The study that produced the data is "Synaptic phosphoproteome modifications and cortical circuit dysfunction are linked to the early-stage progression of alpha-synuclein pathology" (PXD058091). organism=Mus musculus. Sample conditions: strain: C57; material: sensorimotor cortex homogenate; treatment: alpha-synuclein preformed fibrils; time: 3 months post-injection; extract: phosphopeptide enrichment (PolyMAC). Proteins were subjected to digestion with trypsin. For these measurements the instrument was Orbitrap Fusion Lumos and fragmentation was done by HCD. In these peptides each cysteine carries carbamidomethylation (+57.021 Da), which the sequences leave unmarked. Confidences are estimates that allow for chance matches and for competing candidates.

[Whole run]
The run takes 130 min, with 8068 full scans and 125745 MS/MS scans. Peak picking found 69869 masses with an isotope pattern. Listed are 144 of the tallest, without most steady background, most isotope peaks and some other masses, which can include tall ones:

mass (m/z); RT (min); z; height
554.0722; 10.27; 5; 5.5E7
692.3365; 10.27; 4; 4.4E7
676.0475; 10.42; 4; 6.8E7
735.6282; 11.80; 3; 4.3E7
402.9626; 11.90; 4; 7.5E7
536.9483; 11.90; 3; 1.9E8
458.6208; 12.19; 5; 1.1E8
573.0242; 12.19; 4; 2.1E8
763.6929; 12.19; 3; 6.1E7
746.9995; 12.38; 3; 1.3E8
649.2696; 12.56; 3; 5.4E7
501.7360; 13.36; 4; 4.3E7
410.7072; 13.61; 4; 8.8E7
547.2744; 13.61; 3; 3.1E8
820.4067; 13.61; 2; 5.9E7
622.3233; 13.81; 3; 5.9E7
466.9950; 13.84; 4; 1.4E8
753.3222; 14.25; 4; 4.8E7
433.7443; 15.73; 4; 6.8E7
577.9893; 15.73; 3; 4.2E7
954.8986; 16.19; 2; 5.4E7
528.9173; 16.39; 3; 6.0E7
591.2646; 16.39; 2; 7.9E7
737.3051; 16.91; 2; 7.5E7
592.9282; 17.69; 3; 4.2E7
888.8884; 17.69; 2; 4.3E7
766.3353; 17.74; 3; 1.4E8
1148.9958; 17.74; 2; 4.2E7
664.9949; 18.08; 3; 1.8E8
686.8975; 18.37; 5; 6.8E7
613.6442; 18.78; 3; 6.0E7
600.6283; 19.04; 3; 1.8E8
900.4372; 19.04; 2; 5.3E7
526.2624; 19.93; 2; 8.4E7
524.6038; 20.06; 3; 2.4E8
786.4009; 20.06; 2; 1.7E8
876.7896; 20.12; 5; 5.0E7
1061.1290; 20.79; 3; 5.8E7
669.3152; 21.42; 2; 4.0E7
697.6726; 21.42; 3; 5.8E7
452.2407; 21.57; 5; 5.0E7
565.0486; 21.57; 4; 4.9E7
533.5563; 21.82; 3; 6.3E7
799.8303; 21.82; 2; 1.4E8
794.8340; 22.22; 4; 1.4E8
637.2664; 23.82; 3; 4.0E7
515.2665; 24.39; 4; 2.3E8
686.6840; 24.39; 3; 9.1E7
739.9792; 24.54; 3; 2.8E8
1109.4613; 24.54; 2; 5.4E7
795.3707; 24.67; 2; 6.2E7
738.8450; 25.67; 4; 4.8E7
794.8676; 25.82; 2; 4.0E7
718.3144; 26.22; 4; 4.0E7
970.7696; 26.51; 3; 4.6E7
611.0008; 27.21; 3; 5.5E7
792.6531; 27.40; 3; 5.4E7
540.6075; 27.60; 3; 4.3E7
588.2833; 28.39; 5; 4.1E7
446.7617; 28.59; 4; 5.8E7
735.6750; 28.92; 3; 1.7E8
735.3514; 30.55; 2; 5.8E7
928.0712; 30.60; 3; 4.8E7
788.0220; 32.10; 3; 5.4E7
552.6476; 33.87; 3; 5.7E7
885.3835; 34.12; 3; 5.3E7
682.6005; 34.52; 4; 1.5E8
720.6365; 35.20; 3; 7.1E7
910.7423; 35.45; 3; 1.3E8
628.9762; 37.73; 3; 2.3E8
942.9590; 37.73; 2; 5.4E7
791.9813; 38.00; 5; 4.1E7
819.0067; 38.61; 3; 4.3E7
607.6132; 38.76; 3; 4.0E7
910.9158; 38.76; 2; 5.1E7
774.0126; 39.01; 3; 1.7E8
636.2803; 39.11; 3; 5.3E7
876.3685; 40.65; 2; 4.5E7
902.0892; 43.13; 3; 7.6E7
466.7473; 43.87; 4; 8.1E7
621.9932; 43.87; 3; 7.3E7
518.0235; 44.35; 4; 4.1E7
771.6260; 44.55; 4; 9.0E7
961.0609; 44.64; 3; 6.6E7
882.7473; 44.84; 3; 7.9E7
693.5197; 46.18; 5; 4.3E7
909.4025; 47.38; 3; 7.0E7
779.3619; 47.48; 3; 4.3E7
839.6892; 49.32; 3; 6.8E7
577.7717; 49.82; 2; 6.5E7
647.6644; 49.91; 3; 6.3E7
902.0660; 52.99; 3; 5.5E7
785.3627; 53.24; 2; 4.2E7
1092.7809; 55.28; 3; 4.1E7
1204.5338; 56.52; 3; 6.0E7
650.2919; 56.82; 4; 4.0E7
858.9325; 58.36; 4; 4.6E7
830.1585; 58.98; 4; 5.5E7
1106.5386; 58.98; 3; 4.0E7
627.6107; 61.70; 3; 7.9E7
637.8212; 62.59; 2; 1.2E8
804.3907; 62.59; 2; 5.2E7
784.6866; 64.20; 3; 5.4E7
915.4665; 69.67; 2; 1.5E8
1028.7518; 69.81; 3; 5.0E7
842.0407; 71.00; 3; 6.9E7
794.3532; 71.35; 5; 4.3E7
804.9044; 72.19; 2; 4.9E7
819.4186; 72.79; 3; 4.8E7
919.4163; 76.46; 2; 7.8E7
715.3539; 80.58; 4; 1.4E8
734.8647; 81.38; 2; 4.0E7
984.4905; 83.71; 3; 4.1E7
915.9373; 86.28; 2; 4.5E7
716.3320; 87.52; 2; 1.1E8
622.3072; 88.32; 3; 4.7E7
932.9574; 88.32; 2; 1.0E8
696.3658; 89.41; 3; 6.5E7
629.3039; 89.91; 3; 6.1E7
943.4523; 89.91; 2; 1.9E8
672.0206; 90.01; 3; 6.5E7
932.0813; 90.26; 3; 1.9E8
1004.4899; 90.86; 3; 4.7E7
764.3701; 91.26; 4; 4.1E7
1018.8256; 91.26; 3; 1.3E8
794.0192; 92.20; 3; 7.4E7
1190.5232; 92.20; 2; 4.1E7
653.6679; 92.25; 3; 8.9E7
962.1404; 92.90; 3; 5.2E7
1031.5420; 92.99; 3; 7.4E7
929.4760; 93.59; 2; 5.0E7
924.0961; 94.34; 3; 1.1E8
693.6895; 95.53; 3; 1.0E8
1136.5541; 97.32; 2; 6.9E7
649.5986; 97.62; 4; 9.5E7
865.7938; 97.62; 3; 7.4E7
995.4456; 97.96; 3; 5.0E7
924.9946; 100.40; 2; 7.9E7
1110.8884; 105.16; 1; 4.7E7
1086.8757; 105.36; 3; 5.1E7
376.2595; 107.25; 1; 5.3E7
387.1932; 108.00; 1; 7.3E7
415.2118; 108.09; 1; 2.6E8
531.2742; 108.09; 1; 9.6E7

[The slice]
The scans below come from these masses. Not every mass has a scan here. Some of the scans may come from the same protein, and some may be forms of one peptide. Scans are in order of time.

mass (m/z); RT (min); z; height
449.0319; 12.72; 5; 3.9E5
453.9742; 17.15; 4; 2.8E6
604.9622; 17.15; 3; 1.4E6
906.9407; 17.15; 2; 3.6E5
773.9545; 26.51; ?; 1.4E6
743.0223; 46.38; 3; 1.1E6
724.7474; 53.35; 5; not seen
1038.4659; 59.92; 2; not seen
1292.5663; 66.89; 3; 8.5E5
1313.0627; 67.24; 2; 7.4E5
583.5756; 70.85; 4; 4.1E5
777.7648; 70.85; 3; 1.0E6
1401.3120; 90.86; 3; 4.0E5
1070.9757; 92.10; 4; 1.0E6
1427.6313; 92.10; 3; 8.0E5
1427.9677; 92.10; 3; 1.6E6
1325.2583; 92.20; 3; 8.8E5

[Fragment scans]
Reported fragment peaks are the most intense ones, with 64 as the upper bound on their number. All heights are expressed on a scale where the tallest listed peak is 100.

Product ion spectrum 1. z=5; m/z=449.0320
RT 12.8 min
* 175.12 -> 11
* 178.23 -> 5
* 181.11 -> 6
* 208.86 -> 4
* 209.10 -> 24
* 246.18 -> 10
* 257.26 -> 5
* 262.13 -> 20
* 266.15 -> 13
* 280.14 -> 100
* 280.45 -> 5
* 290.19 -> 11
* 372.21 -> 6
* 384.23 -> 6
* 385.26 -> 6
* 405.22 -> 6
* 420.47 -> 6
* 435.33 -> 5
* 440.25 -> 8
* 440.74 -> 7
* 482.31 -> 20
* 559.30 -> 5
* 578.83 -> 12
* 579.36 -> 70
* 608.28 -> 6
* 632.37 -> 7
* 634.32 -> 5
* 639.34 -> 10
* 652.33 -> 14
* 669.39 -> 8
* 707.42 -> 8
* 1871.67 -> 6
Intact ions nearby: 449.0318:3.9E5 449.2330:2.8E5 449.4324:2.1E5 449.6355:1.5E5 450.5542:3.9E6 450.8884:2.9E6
Peptide matches:
1) HAAPAPSAKSS(ph)PSKHQPPPIR | 55%
2) HAAPAPSAKS(ph)SPSKHQPPPIR | 15%
3) HAAPAPS(ph)AKSSPSKHQPPPIR | 15%
These differ only in where the modification sits.
Protein: Dihydropyrimidinase-related protein 1 (Crmp1, P97427)
Explained peaks for the first candidate: y1 = 175.12, y3 = 385.26, y4 = 482.31, y5 = 579.36, y5 2+ = 290.19, y6 = 707.42, y10 2+ = 578.83, b2 = 209.10, b3 = 280.14, b3-H2O = 262.13, a2 = 181.11, internal PAP = 266.15

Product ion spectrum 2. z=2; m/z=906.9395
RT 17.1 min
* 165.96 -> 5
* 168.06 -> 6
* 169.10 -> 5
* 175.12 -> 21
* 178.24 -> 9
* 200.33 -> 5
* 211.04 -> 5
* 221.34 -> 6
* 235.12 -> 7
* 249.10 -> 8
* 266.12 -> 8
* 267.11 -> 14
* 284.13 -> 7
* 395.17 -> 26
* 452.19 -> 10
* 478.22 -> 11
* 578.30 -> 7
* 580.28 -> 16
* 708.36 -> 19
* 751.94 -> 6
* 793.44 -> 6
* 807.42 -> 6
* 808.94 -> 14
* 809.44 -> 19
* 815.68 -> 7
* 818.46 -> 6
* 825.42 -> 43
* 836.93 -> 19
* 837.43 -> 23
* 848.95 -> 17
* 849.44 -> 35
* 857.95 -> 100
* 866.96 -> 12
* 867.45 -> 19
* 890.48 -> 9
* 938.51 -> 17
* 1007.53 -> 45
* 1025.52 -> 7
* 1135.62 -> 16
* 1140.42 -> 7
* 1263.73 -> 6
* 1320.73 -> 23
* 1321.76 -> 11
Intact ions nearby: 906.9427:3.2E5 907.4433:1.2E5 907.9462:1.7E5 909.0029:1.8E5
Peptide matches:
1) (ac)-SHQGKKS(ph)IPHITSDR | 99%
Protein: Dihydropyrimidinase-related protein 1 (Crmp1, P97427)
Explained peaks: y1 = 175.12, y4 = 478.22, y7 = 825.42, y8 = 938.51, b2 = 267.11, b3 = 395.17, b4 = 452.19, b5 = 580.28, y7-H2O = 807.42, y9-H3PO4 = 1007.53, y10-H3PO4 = 1135.62, y11-H3PO4 = 1263.73, y12-H3PO4 = 1320.73, y14-H3PO4 2+ = 793.44, b2-H2O = 249.10, b8-H3PO4 = 890.48, prec-H3PO4 2+ = 857.95, internal PH = 235.12, internal HQ = 266.12

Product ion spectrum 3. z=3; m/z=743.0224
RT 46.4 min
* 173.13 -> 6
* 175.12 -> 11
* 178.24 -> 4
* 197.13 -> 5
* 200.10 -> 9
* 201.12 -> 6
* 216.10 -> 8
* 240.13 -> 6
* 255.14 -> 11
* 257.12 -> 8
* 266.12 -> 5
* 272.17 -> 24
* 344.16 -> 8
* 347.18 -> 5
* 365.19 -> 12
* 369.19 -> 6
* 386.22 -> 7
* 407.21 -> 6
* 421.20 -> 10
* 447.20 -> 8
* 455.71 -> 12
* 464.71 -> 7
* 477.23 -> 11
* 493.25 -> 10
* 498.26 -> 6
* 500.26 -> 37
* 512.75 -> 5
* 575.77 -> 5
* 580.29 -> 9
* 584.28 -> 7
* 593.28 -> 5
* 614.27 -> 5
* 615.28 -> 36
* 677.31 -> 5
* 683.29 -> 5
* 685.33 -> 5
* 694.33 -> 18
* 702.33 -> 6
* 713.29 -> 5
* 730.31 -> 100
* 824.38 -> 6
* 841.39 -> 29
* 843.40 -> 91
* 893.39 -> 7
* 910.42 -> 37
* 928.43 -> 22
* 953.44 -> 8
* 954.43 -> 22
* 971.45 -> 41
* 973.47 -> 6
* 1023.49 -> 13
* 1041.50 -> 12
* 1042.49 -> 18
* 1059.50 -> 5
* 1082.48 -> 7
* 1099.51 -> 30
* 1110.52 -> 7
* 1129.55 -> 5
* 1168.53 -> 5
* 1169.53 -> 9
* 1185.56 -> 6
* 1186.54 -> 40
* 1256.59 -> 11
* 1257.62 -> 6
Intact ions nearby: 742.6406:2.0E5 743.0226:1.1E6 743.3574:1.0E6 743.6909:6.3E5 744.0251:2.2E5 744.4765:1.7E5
Peptide matches:
1) NLHQSNFSLSGAQIDDNNPR | 99%
Protein: Dihydropyrimidinase-related protein 1 (Crmp1, P97427)
Explained peaks: y1 = 175.12, y2 = 272.17, y3 = 386.22, y4 = 500.26, y5 = 615.28, y6 = 730.31, y7 = 843.40, y8 = 971.45, y9 = 1042.49, y10 = 1099.51, y11 = 1186.54, y15 2+ = 824.38, b3 = 365.19, b4 = 493.25, b5 = 580.29, b6 = 694.33, b7 = 841.39, b7 2+ = 421.20, b8 = 928.43, b8 2+ = 464.71, b9 = 1041.50, b11 = 1185.56, b11 2+ = 593.28, b12 = 1256.59, y2-NH3 = 255.14, y3-NH3 = 369.19, y6-NH3 = 713.29, y8-H2O = 953.44, y8-NH3 = 954.43, y8-H2O 2+ = 477.23, y10-NH3 = 1082.48, y11-NH3 = 1169.53, y13-NH3 2+ = 685.33, b3-H2O = 347.18, b8-H2O = 910.42, b8-H2O 2+ = 455.71, b9-H2O = 1023.49, b9-NH3 2+ = 512.75, b10-H2O = 1110.52, b11-NH3 = 1168.53, b11-H2O 2+ = 584.28, internal SL-CO = 173.13, internal AQ = 200.10, internal SL = 201.12, internal QS = 216.10, internal GAQ = 257.12, internal HQ = 266.12, internal SGAQ = 344.16

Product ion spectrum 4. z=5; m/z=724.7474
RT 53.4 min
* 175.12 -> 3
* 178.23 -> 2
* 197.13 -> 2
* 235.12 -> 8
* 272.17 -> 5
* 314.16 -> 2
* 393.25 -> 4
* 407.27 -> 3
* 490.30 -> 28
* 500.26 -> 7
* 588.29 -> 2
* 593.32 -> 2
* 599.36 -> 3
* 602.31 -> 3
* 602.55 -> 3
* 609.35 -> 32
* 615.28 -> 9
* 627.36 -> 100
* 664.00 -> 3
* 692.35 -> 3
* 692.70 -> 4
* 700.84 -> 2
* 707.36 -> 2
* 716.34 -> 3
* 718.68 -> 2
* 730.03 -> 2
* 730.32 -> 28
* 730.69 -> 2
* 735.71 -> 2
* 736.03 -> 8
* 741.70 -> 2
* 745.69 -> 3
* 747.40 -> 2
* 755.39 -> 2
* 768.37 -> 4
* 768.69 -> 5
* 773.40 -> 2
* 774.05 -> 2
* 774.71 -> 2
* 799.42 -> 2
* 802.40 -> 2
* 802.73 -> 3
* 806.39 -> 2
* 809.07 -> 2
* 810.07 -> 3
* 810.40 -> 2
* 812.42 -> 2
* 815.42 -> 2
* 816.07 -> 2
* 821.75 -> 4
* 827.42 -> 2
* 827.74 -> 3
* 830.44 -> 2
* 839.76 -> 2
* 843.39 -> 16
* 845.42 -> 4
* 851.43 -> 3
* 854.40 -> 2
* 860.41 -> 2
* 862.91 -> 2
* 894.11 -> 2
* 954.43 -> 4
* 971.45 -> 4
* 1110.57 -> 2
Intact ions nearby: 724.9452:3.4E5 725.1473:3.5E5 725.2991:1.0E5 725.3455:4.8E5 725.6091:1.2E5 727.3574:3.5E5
Peptide matches:
1) S(ph)SPSKHQPPPIRN(deam)LHQSNFSLSGAQIDDNNPR | 45%
2) S(ph)SPSKHQ(deam)PPPIRNLHQSNFSLSGAQIDDNNPR | 10%
3) SS(ph)PSKHQPPPIRNLHQSNFSLSGAQIDDNNPR as its M+1 isotope | 10%
4) S(ph)SPSKHQPPPIRNLHQSN(deam)FSLSGAQIDDNNPR | 5%
Protein: Dihydropyrimidinase-related protein 1 (Crmp1, P97427), if the peptide is right
Explained peaks for the first candidate: y1 = 175.12, y2 = 272.17, y4 = 500.26, y5 = 615.28, y6 = 730.32, y7 = 843.39, y8 = 971.45, y8-NH3 = 954.43, b15-H3PO4 2+ = 830.44

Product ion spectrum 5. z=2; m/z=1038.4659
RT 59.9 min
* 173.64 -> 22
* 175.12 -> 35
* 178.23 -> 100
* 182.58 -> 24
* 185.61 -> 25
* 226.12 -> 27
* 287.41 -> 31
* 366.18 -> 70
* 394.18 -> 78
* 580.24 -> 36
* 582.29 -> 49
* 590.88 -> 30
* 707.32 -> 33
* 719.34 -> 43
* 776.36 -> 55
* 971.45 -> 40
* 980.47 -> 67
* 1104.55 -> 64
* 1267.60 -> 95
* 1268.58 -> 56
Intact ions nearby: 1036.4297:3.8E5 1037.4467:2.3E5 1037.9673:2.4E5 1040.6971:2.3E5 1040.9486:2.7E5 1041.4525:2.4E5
Peptide matches:
1) QNS(ph)VGEIYSLQGHGFGSSK as its M+1 isotope | 85%
Protein: Docking protein 6 (Dok6, Q2MHE5)
Explained peaks: y6 = 582.29, y7 = 719.34, y8 = 776.36, y11 = 1104.55, y12 = 1267.60

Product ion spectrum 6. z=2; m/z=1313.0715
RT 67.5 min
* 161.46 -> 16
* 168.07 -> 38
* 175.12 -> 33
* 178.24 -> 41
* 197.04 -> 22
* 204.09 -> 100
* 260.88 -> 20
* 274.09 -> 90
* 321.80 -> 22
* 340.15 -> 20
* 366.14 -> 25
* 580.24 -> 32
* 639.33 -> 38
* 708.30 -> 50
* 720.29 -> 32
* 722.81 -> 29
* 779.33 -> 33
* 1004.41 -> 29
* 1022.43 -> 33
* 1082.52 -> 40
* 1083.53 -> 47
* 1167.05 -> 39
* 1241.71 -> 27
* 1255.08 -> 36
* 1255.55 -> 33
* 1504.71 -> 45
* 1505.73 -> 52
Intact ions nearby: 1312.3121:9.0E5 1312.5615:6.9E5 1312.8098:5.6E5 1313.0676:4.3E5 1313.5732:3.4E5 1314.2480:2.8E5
Peptide matches: unassigned

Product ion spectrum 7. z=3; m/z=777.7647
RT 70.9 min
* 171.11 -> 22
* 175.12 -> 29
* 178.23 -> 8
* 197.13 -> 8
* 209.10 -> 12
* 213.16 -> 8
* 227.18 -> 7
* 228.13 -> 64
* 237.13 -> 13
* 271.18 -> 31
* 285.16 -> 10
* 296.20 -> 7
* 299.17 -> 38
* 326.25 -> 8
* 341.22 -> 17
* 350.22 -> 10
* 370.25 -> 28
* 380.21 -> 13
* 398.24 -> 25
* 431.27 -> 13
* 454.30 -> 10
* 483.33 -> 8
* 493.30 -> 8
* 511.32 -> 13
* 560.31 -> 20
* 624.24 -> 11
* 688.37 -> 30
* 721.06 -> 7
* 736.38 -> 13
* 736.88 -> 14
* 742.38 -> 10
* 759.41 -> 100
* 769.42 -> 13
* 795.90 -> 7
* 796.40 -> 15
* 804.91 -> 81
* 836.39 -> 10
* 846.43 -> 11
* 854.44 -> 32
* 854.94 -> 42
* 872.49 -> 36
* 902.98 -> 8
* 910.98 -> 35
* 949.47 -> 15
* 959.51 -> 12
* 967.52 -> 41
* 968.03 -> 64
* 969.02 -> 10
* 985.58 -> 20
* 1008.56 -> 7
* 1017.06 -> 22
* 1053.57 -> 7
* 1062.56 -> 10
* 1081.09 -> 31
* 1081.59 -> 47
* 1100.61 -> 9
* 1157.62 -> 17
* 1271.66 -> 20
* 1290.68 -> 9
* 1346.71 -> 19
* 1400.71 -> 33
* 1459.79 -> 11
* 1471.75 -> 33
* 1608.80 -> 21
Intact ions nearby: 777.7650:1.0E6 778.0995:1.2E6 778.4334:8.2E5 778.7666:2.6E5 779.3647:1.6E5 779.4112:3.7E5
Peptide matches:
1) GLGAVILVHAENGDLIAQEQKR | 99%
Protein: Dihydropyrimidinase-related protein 1 (Crmp1, P97427)
Explained peaks: y1 = 175.12, y3 = 431.27, y4 = 560.31, y5 = 688.37, y6 = 759.41, y6 2+ = 380.21, y7 = 872.49, y8 = 985.58, y9 = 1100.61, y10 = 1157.62, y11 = 1271.66, y12 = 1400.71, y13 = 1471.75, y13 2+ = 736.38, y14 = 1608.80, y14 2+ = 804.91, y15 2+ = 854.44, y16 2+ = 910.98, y17 2+ = 967.52, y18 2+ = 1017.06, y20 2+ = 1081.09, y20 3+ = 721.06, b2 = 171.11, b3 = 228.13, b4 = 299.17, b5 = 398.24, b6 = 511.32, b14 = 1346.71, b15 = 1459.79, y6-NH3 = 742.38, y14-H2O 2+ = 795.90, y14-NH3 2+ = 796.40, y18-NH3 2+ = 1008.56, a4 = 271.18, a5 = 370.25, a6 = 483.33, internal HA = 209.10, internal VI = 213.16, internal IL = 227.18, internal VH = 237.13, internal VIL = 326.25, internal LGAV = 341.22, internal LVH = 350.22, y13 2+ isotope = 736.88, y15 2+ isotope = 854.94, y17 2+ isotope = 968.03, y20 2+ isotope = 1081.59

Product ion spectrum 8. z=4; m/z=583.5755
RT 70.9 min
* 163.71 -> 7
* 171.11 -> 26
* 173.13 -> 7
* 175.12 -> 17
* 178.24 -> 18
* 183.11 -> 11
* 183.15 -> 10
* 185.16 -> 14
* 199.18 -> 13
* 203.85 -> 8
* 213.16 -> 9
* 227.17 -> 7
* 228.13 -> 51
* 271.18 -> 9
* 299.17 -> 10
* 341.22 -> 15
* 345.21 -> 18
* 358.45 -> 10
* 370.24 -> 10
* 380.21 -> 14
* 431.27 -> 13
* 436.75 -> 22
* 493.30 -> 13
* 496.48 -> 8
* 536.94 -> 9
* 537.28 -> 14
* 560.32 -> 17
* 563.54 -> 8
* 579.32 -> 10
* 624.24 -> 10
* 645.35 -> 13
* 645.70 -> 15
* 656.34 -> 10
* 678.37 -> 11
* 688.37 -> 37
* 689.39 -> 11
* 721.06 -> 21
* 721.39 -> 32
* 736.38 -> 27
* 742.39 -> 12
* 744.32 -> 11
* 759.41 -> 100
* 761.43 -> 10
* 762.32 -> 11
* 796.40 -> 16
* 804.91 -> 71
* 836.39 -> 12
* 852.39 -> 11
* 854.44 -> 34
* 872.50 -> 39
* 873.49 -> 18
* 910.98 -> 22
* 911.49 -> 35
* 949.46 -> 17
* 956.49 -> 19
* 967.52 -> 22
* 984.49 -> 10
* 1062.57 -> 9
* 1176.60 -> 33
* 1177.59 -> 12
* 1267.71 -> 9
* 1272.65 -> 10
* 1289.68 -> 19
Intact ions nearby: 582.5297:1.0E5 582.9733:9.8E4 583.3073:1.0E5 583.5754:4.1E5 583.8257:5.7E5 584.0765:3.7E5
Same neutral mass as scan 7, in a different charge state and at about the same time. Recurring here: scan 7's y6 2+, y7, y13 2+, y14 2+, y15 2+, y16 2+, y17 2+ and y20 3+.
Peptide matches:
1) GLGAVILVHAENGDLIAQEQKR | 99%
Protein: Dihydropyrimidinase-related protein 1 (Crmp1, P97427)
Explained peaks: y1 = 175.12, y3 = 431.27, y4 = 560.32, y5 = 688.37, y6 = 759.41, y6 2+ = 380.21, y7 = 872.50, y7 2+ = 436.75, y8 2+ = 493.30, y10 2+ = 579.32, y13 2+ = 736.38, y14 2+ = 804.91, y14 3+ = 536.94, y15 2+ = 854.44, y16 2+ = 910.98, y17 2+ = 967.52, y17 3+ = 645.35, y18 3+ = 678.37, y20 3+ = 721.06, b2 = 171.11, b3 = 228.13, b4 = 299.17, y6-NH3 = 742.39, y14-NH3 2+ = 796.40, b15-H2O 2+ = 721.39, a4 = 271.18, internal VI-CO = 185.16, internal IL-CO = 199.18, internal VI = 213.16, internal IL = 227.17, internal LGAV = 341.22, y14 3+ isotope = 537.28, y16 2+ isotope = 911.49

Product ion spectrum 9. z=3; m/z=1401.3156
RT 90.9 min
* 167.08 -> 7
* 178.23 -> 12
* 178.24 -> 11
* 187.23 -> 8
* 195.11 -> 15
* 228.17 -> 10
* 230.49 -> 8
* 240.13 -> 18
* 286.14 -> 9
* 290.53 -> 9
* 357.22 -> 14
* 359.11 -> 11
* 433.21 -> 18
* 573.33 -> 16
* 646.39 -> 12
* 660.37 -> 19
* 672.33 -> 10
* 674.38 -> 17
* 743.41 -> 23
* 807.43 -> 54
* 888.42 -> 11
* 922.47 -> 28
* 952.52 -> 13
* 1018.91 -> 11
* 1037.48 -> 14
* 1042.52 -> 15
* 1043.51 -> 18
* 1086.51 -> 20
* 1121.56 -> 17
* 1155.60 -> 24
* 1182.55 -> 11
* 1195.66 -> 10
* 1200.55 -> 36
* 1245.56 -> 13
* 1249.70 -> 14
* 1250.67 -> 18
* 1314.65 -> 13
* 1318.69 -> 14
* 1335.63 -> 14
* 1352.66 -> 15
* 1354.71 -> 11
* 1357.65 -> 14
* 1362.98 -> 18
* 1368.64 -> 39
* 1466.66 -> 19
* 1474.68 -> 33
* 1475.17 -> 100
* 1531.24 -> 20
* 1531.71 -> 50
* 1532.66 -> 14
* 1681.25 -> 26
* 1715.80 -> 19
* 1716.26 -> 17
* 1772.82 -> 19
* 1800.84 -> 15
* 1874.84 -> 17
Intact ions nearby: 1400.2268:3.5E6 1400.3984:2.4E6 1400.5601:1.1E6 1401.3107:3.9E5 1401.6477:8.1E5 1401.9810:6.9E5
Peptide matches:
1) VKEFGIS(ph)PSDIPFSQ(deam)GGGSRPDLSPSYDYDDFSPSITR | 75%
2) VKEFGIS(ph)PSDIPFSQGGGSRPDLSPSYDYDDFSPSITR as its M+1 isotope | 10%
Deamidation and a 13C precursor both add about 1 Da.
Protein: Isoform 1 of Kinesin-like protein KIF2A (Kif2a, P28740-1)
Explained peaks for the first candidate: y5 = 573.33, y6 = 660.37, y7 = 807.43, y8 = 922.47, y9 = 1037.48, y10 = 1200.55, y27 2+ = 1475.17, y28 2+ = 1531.71, y31 2+ = 1681.25, b2 = 228.17, b3 = 357.22, b6 = 674.38, y10-H2O = 1182.55, y27-NH3 2+ = 1466.66, y32-H3PO4 2+ = 1715.80, y34-H3PO4 2+ = 1800.84, b7-H3PO4 = 743.41, b10-H3PO4 = 1042.52, b11-H3PO4 = 1155.60, b22-H3PO4 2+ = 1121.56, a6 = 646.39, prec-H3PO4 3+ = 1368.64

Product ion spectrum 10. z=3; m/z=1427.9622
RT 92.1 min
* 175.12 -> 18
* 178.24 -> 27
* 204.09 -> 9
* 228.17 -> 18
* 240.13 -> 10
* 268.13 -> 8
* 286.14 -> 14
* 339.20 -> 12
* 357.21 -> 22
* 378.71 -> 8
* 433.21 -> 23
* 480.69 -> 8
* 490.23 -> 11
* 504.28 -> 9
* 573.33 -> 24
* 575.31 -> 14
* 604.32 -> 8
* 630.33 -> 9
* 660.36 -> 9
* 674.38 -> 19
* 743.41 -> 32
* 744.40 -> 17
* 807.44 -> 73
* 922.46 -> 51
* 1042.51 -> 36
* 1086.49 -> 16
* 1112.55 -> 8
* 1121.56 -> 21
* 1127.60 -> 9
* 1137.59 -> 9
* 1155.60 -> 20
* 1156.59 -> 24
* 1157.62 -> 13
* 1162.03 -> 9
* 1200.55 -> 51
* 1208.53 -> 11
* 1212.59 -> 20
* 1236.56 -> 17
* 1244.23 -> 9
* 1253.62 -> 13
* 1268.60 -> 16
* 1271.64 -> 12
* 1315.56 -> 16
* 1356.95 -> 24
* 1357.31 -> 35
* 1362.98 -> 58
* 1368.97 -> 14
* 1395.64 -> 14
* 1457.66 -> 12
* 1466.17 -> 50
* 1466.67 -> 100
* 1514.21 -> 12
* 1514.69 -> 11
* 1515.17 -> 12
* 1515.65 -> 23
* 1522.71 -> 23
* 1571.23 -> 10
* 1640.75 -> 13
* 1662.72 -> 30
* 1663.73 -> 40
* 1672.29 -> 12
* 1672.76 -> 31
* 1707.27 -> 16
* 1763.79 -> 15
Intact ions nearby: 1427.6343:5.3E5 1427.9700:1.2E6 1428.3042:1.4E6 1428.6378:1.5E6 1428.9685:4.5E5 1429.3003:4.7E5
Peptide matches:
1) VKEFGIS(ph)PSDIPFSQ(deam)GGGSRPDLS(ph)PSYDYDDFSPSITR | 45%
2) VKEFGIS(ph)PSDIPFSQGGGSRPDLS(ph)PSYDYDDFSPSITR as its M+1 isotope | 25%
3) VKEFGIS(ph)PSDIPFS(ph)QGGGSRPDLSPSYDYDDFSPSITR as its M+1 isotope | 5%
Protein: Isoform 1 of Kinesin-like protein KIF2A (Kif2a, P28740-1), if the peptide is right
Explained peaks for the first candidate: y1 = 175.12, y5 = 573.33, y6 = 660.36, y7 = 807.44, y8 = 922.46, y10 = 1200.55, y11 = 1315.56, y14 = 1662.72, b2 = 228.17, b3 = 357.21, b4 = 504.28, b6 = 674.38, y27-H3PO4 2+ = 1466.17, y28-H3PO4 2+ = 1522.71, y30-H2O 2+ = 1663.73, b3-H2O = 339.20, b7-H3PO4 = 743.41, b10-H3PO4 = 1042.51, b11-H3PO4 = 1155.60, b11-NH3 = 1236.56, b22-H3PO4 2+ = 1121.56, b22-NH3 2+ = 1162.03, b11-H3PO4 isotope = 1156.59, y27-H3PO4 2+ isotope = 1466.67

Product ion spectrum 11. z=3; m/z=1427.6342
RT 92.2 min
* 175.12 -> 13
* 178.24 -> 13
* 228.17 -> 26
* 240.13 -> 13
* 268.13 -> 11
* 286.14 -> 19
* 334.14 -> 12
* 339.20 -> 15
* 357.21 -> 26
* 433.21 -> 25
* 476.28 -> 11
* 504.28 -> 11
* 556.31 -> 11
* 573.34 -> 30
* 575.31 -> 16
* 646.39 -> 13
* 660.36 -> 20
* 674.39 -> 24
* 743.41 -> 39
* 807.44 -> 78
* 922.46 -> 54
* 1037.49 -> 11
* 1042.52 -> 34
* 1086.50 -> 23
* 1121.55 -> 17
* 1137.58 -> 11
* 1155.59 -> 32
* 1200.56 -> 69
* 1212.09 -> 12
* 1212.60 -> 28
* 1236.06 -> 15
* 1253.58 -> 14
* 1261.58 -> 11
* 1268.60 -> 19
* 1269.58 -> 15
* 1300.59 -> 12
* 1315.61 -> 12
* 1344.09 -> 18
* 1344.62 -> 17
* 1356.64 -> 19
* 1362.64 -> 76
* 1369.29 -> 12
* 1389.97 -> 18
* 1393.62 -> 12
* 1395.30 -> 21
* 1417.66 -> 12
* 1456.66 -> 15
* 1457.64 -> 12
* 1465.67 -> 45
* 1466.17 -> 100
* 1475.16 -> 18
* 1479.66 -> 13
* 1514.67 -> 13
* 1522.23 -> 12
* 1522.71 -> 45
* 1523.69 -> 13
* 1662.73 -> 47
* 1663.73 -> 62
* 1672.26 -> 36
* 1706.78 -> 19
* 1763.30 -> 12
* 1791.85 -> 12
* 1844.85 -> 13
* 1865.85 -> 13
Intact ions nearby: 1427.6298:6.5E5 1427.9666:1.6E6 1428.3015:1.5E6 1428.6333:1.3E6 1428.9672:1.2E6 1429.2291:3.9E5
Peptide matches:
1) VKEFGIS(ph)PSDIPFSQGGGSRPDLS(ph)PSYDYDDFSPSITR | 85%
2) VKEFGISPS(ph)DIPFSQGGGSRPDLS(ph)PSYDYDDFSPSITR | 5%
These differ only in where the modification sits.
Protein: Isoform 1 of Kinesin-like protein KIF2A (Kif2a, P28740-1)
Explained peaks for the first candidate: y1 = 175.12, y4 = 476.28, y5 = 573.34, y6 = 660.36, y7 = 807.44, y8 = 922.46, y9 = 1037.49, y10 = 1200.56, y14 = 1662.73, y27 2+ = 1514.67, b2 = 228.17, b3 = 357.21, b4 = 504.28, b6 = 674.39, b11 = 1253.58, y5-NH3 = 556.31, y16-H3PO4 = 1844.85, y23-H3PO4 2+ = 1236.06, y27-H3PO4 2+ = 1465.67, y30-NH3 2+ = 1663.73, b3-H2O = 339.20, b7-H3PO4 = 743.41, b10-H3PO4 = 1042.52, b11-H3PO4 = 1155.59, b18-H2O = 1865.85, b26-NH3 2+ = 1393.62, b27-NH3 2+ = 1475.16, a6 = 646.39, internal EFG = 334.14, y27-H3PO4 2+ isotope = 1466.17

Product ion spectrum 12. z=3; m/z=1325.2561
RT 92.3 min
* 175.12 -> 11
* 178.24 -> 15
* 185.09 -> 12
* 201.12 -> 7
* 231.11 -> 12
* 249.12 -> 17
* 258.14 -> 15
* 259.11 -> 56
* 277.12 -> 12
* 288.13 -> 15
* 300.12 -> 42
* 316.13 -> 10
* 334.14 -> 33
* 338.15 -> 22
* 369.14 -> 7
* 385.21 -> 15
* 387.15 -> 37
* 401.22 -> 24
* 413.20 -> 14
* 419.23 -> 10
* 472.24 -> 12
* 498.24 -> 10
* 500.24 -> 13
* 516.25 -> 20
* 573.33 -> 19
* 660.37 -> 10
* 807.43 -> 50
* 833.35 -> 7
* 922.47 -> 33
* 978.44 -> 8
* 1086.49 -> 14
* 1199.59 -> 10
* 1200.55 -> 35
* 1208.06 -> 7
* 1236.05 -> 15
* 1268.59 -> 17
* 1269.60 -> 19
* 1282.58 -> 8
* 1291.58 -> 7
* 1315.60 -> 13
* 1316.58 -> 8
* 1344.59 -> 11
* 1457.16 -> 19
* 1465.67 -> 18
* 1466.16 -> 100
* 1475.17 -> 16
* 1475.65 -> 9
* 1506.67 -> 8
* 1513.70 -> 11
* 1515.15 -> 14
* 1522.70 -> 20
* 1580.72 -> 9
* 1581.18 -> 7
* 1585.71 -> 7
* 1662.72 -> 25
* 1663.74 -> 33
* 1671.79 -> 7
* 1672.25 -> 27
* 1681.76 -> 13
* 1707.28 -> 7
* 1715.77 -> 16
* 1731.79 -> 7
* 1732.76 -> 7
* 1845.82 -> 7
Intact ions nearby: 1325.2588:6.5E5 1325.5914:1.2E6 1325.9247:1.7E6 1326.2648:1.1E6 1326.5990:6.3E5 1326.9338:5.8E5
Relative to scan 11, the neutral mass is about 307.13 Da lighter. The peaks in common include scan 11's y1, y5, y6, y7, y8, y10 and y14.
Peptide matches:
1) EFGISPSDIPFSQGGGSRPDLS(ph)PSYDYDDFSPSITR | 70%
2) EFGISPSDIPFSQGGGS(ph)RPDLSPSYDYDDFSPSITR | 15%
These differ only in where the modification sits.
Protein: Isoform 1 of Kinesin-like protein KIF2A (Kif2a, P28740-1)
Explained peaks for the first candidate: y1 = 175.12, y5 = 573.33, y6 = 660.37, y7 = 807.43, y8 = 922.47, y10 = 1200.55, y11 = 1315.60, y14 = 1662.72, y30 2+ = 1672.25, b2 = 277.12, b3 = 334.14, b8 = 833.35, b17 = 1663.74, y23-H3PO4 2+ = 1236.05, y27-H3PO4 2+ = 1465.67, y31-H3PO4 2+ = 1671.79, b2-H2O = 259.11, b3-H2O = 316.13, b5-H2O = 516.25, b24-H3PO4 2+ = 1199.59, a2 = 249.12, internal SP = 185.09, internal IS = 201.12, internal GIS = 258.14, internal PSD = 300.12, internal ISPS = 385.21, internal SPSD = 387.15, internal PSDI = 413.20

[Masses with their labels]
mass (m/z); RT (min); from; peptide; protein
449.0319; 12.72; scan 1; HAAPAPSAKSS(ph)PSKHQPPPIR (site uncertain); Crmp1
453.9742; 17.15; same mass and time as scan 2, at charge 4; (ac)-SHQGKKS(ph)IPHITSDR; Crmp1
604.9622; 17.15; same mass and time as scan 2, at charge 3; (ac)-SHQGKKS(ph)IPHITSDR; Crmp1
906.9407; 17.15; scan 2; (ac)-SHQGKKS(ph)IPHITSDR; Crmp1
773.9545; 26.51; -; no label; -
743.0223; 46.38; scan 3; NLHQSNFSLSGAQIDDNNPR; Crmp1
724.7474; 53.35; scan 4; S(ph)SPSKHQPPPIRN(deam)LHQSNFSLSGAQIDDNNPR (only a guess); Crmp1, if the peptide is right
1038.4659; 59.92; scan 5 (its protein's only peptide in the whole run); QNS(ph)VGEIYSLQGHGFGSSK as its M+1 isotope; Dok6 (rests on one peptide)
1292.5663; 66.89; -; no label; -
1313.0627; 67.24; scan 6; no label; -
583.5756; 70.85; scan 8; GLGAVILVHAENGDLIAQEQKR; Crmp1
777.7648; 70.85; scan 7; GLGAVILVHAENGDLIAQEQKR; Crmp1
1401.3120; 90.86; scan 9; VKEFGIS(ph)PSDIPFSQ(deam)GGGSRPDLSPSYDYDDFSPSITR (uncertain); Kif2a
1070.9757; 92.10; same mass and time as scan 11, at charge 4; VKEFGIS(ph)PSDIPFSQGGGSRPDLS(ph)PSYDYDDFSPSITR (site uncertain); Kif2a
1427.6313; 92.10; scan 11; VKEFGIS(ph)PSDIPFSQGGGSRPDLS(ph)PSYDYDDFSPSITR (site uncertain); Kif2a
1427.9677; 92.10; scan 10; VKEFGIS(ph)PSDIPFSQ(deam)GGGSRPDLS(ph)PSYDYDDFSPSITR (only a guess); Kif2a, if the peptide is right
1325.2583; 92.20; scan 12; EFGISPSDIPFSQGGGSRPDLS(ph)PSYDYDDFSPSITR (site uncertain); Kif2a

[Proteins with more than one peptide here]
- Scans 1, 2, 3, 7 and 8: 4 peptides of Dihydropyrimidinase-related protein 1 (Crmp1, P97427). These scans cover residues 2-16, 190-211 and 512-552 of its 572 residues. Scan 4 may belong here too.
- Scans 9, 11 and 12: 2 peptides of Isoform 1 of Kinesin-like protein KIF2A (Kif2a, P28740-1). These scans cover residues 522-559 of its 716 residues. Scan 10 may belong here too.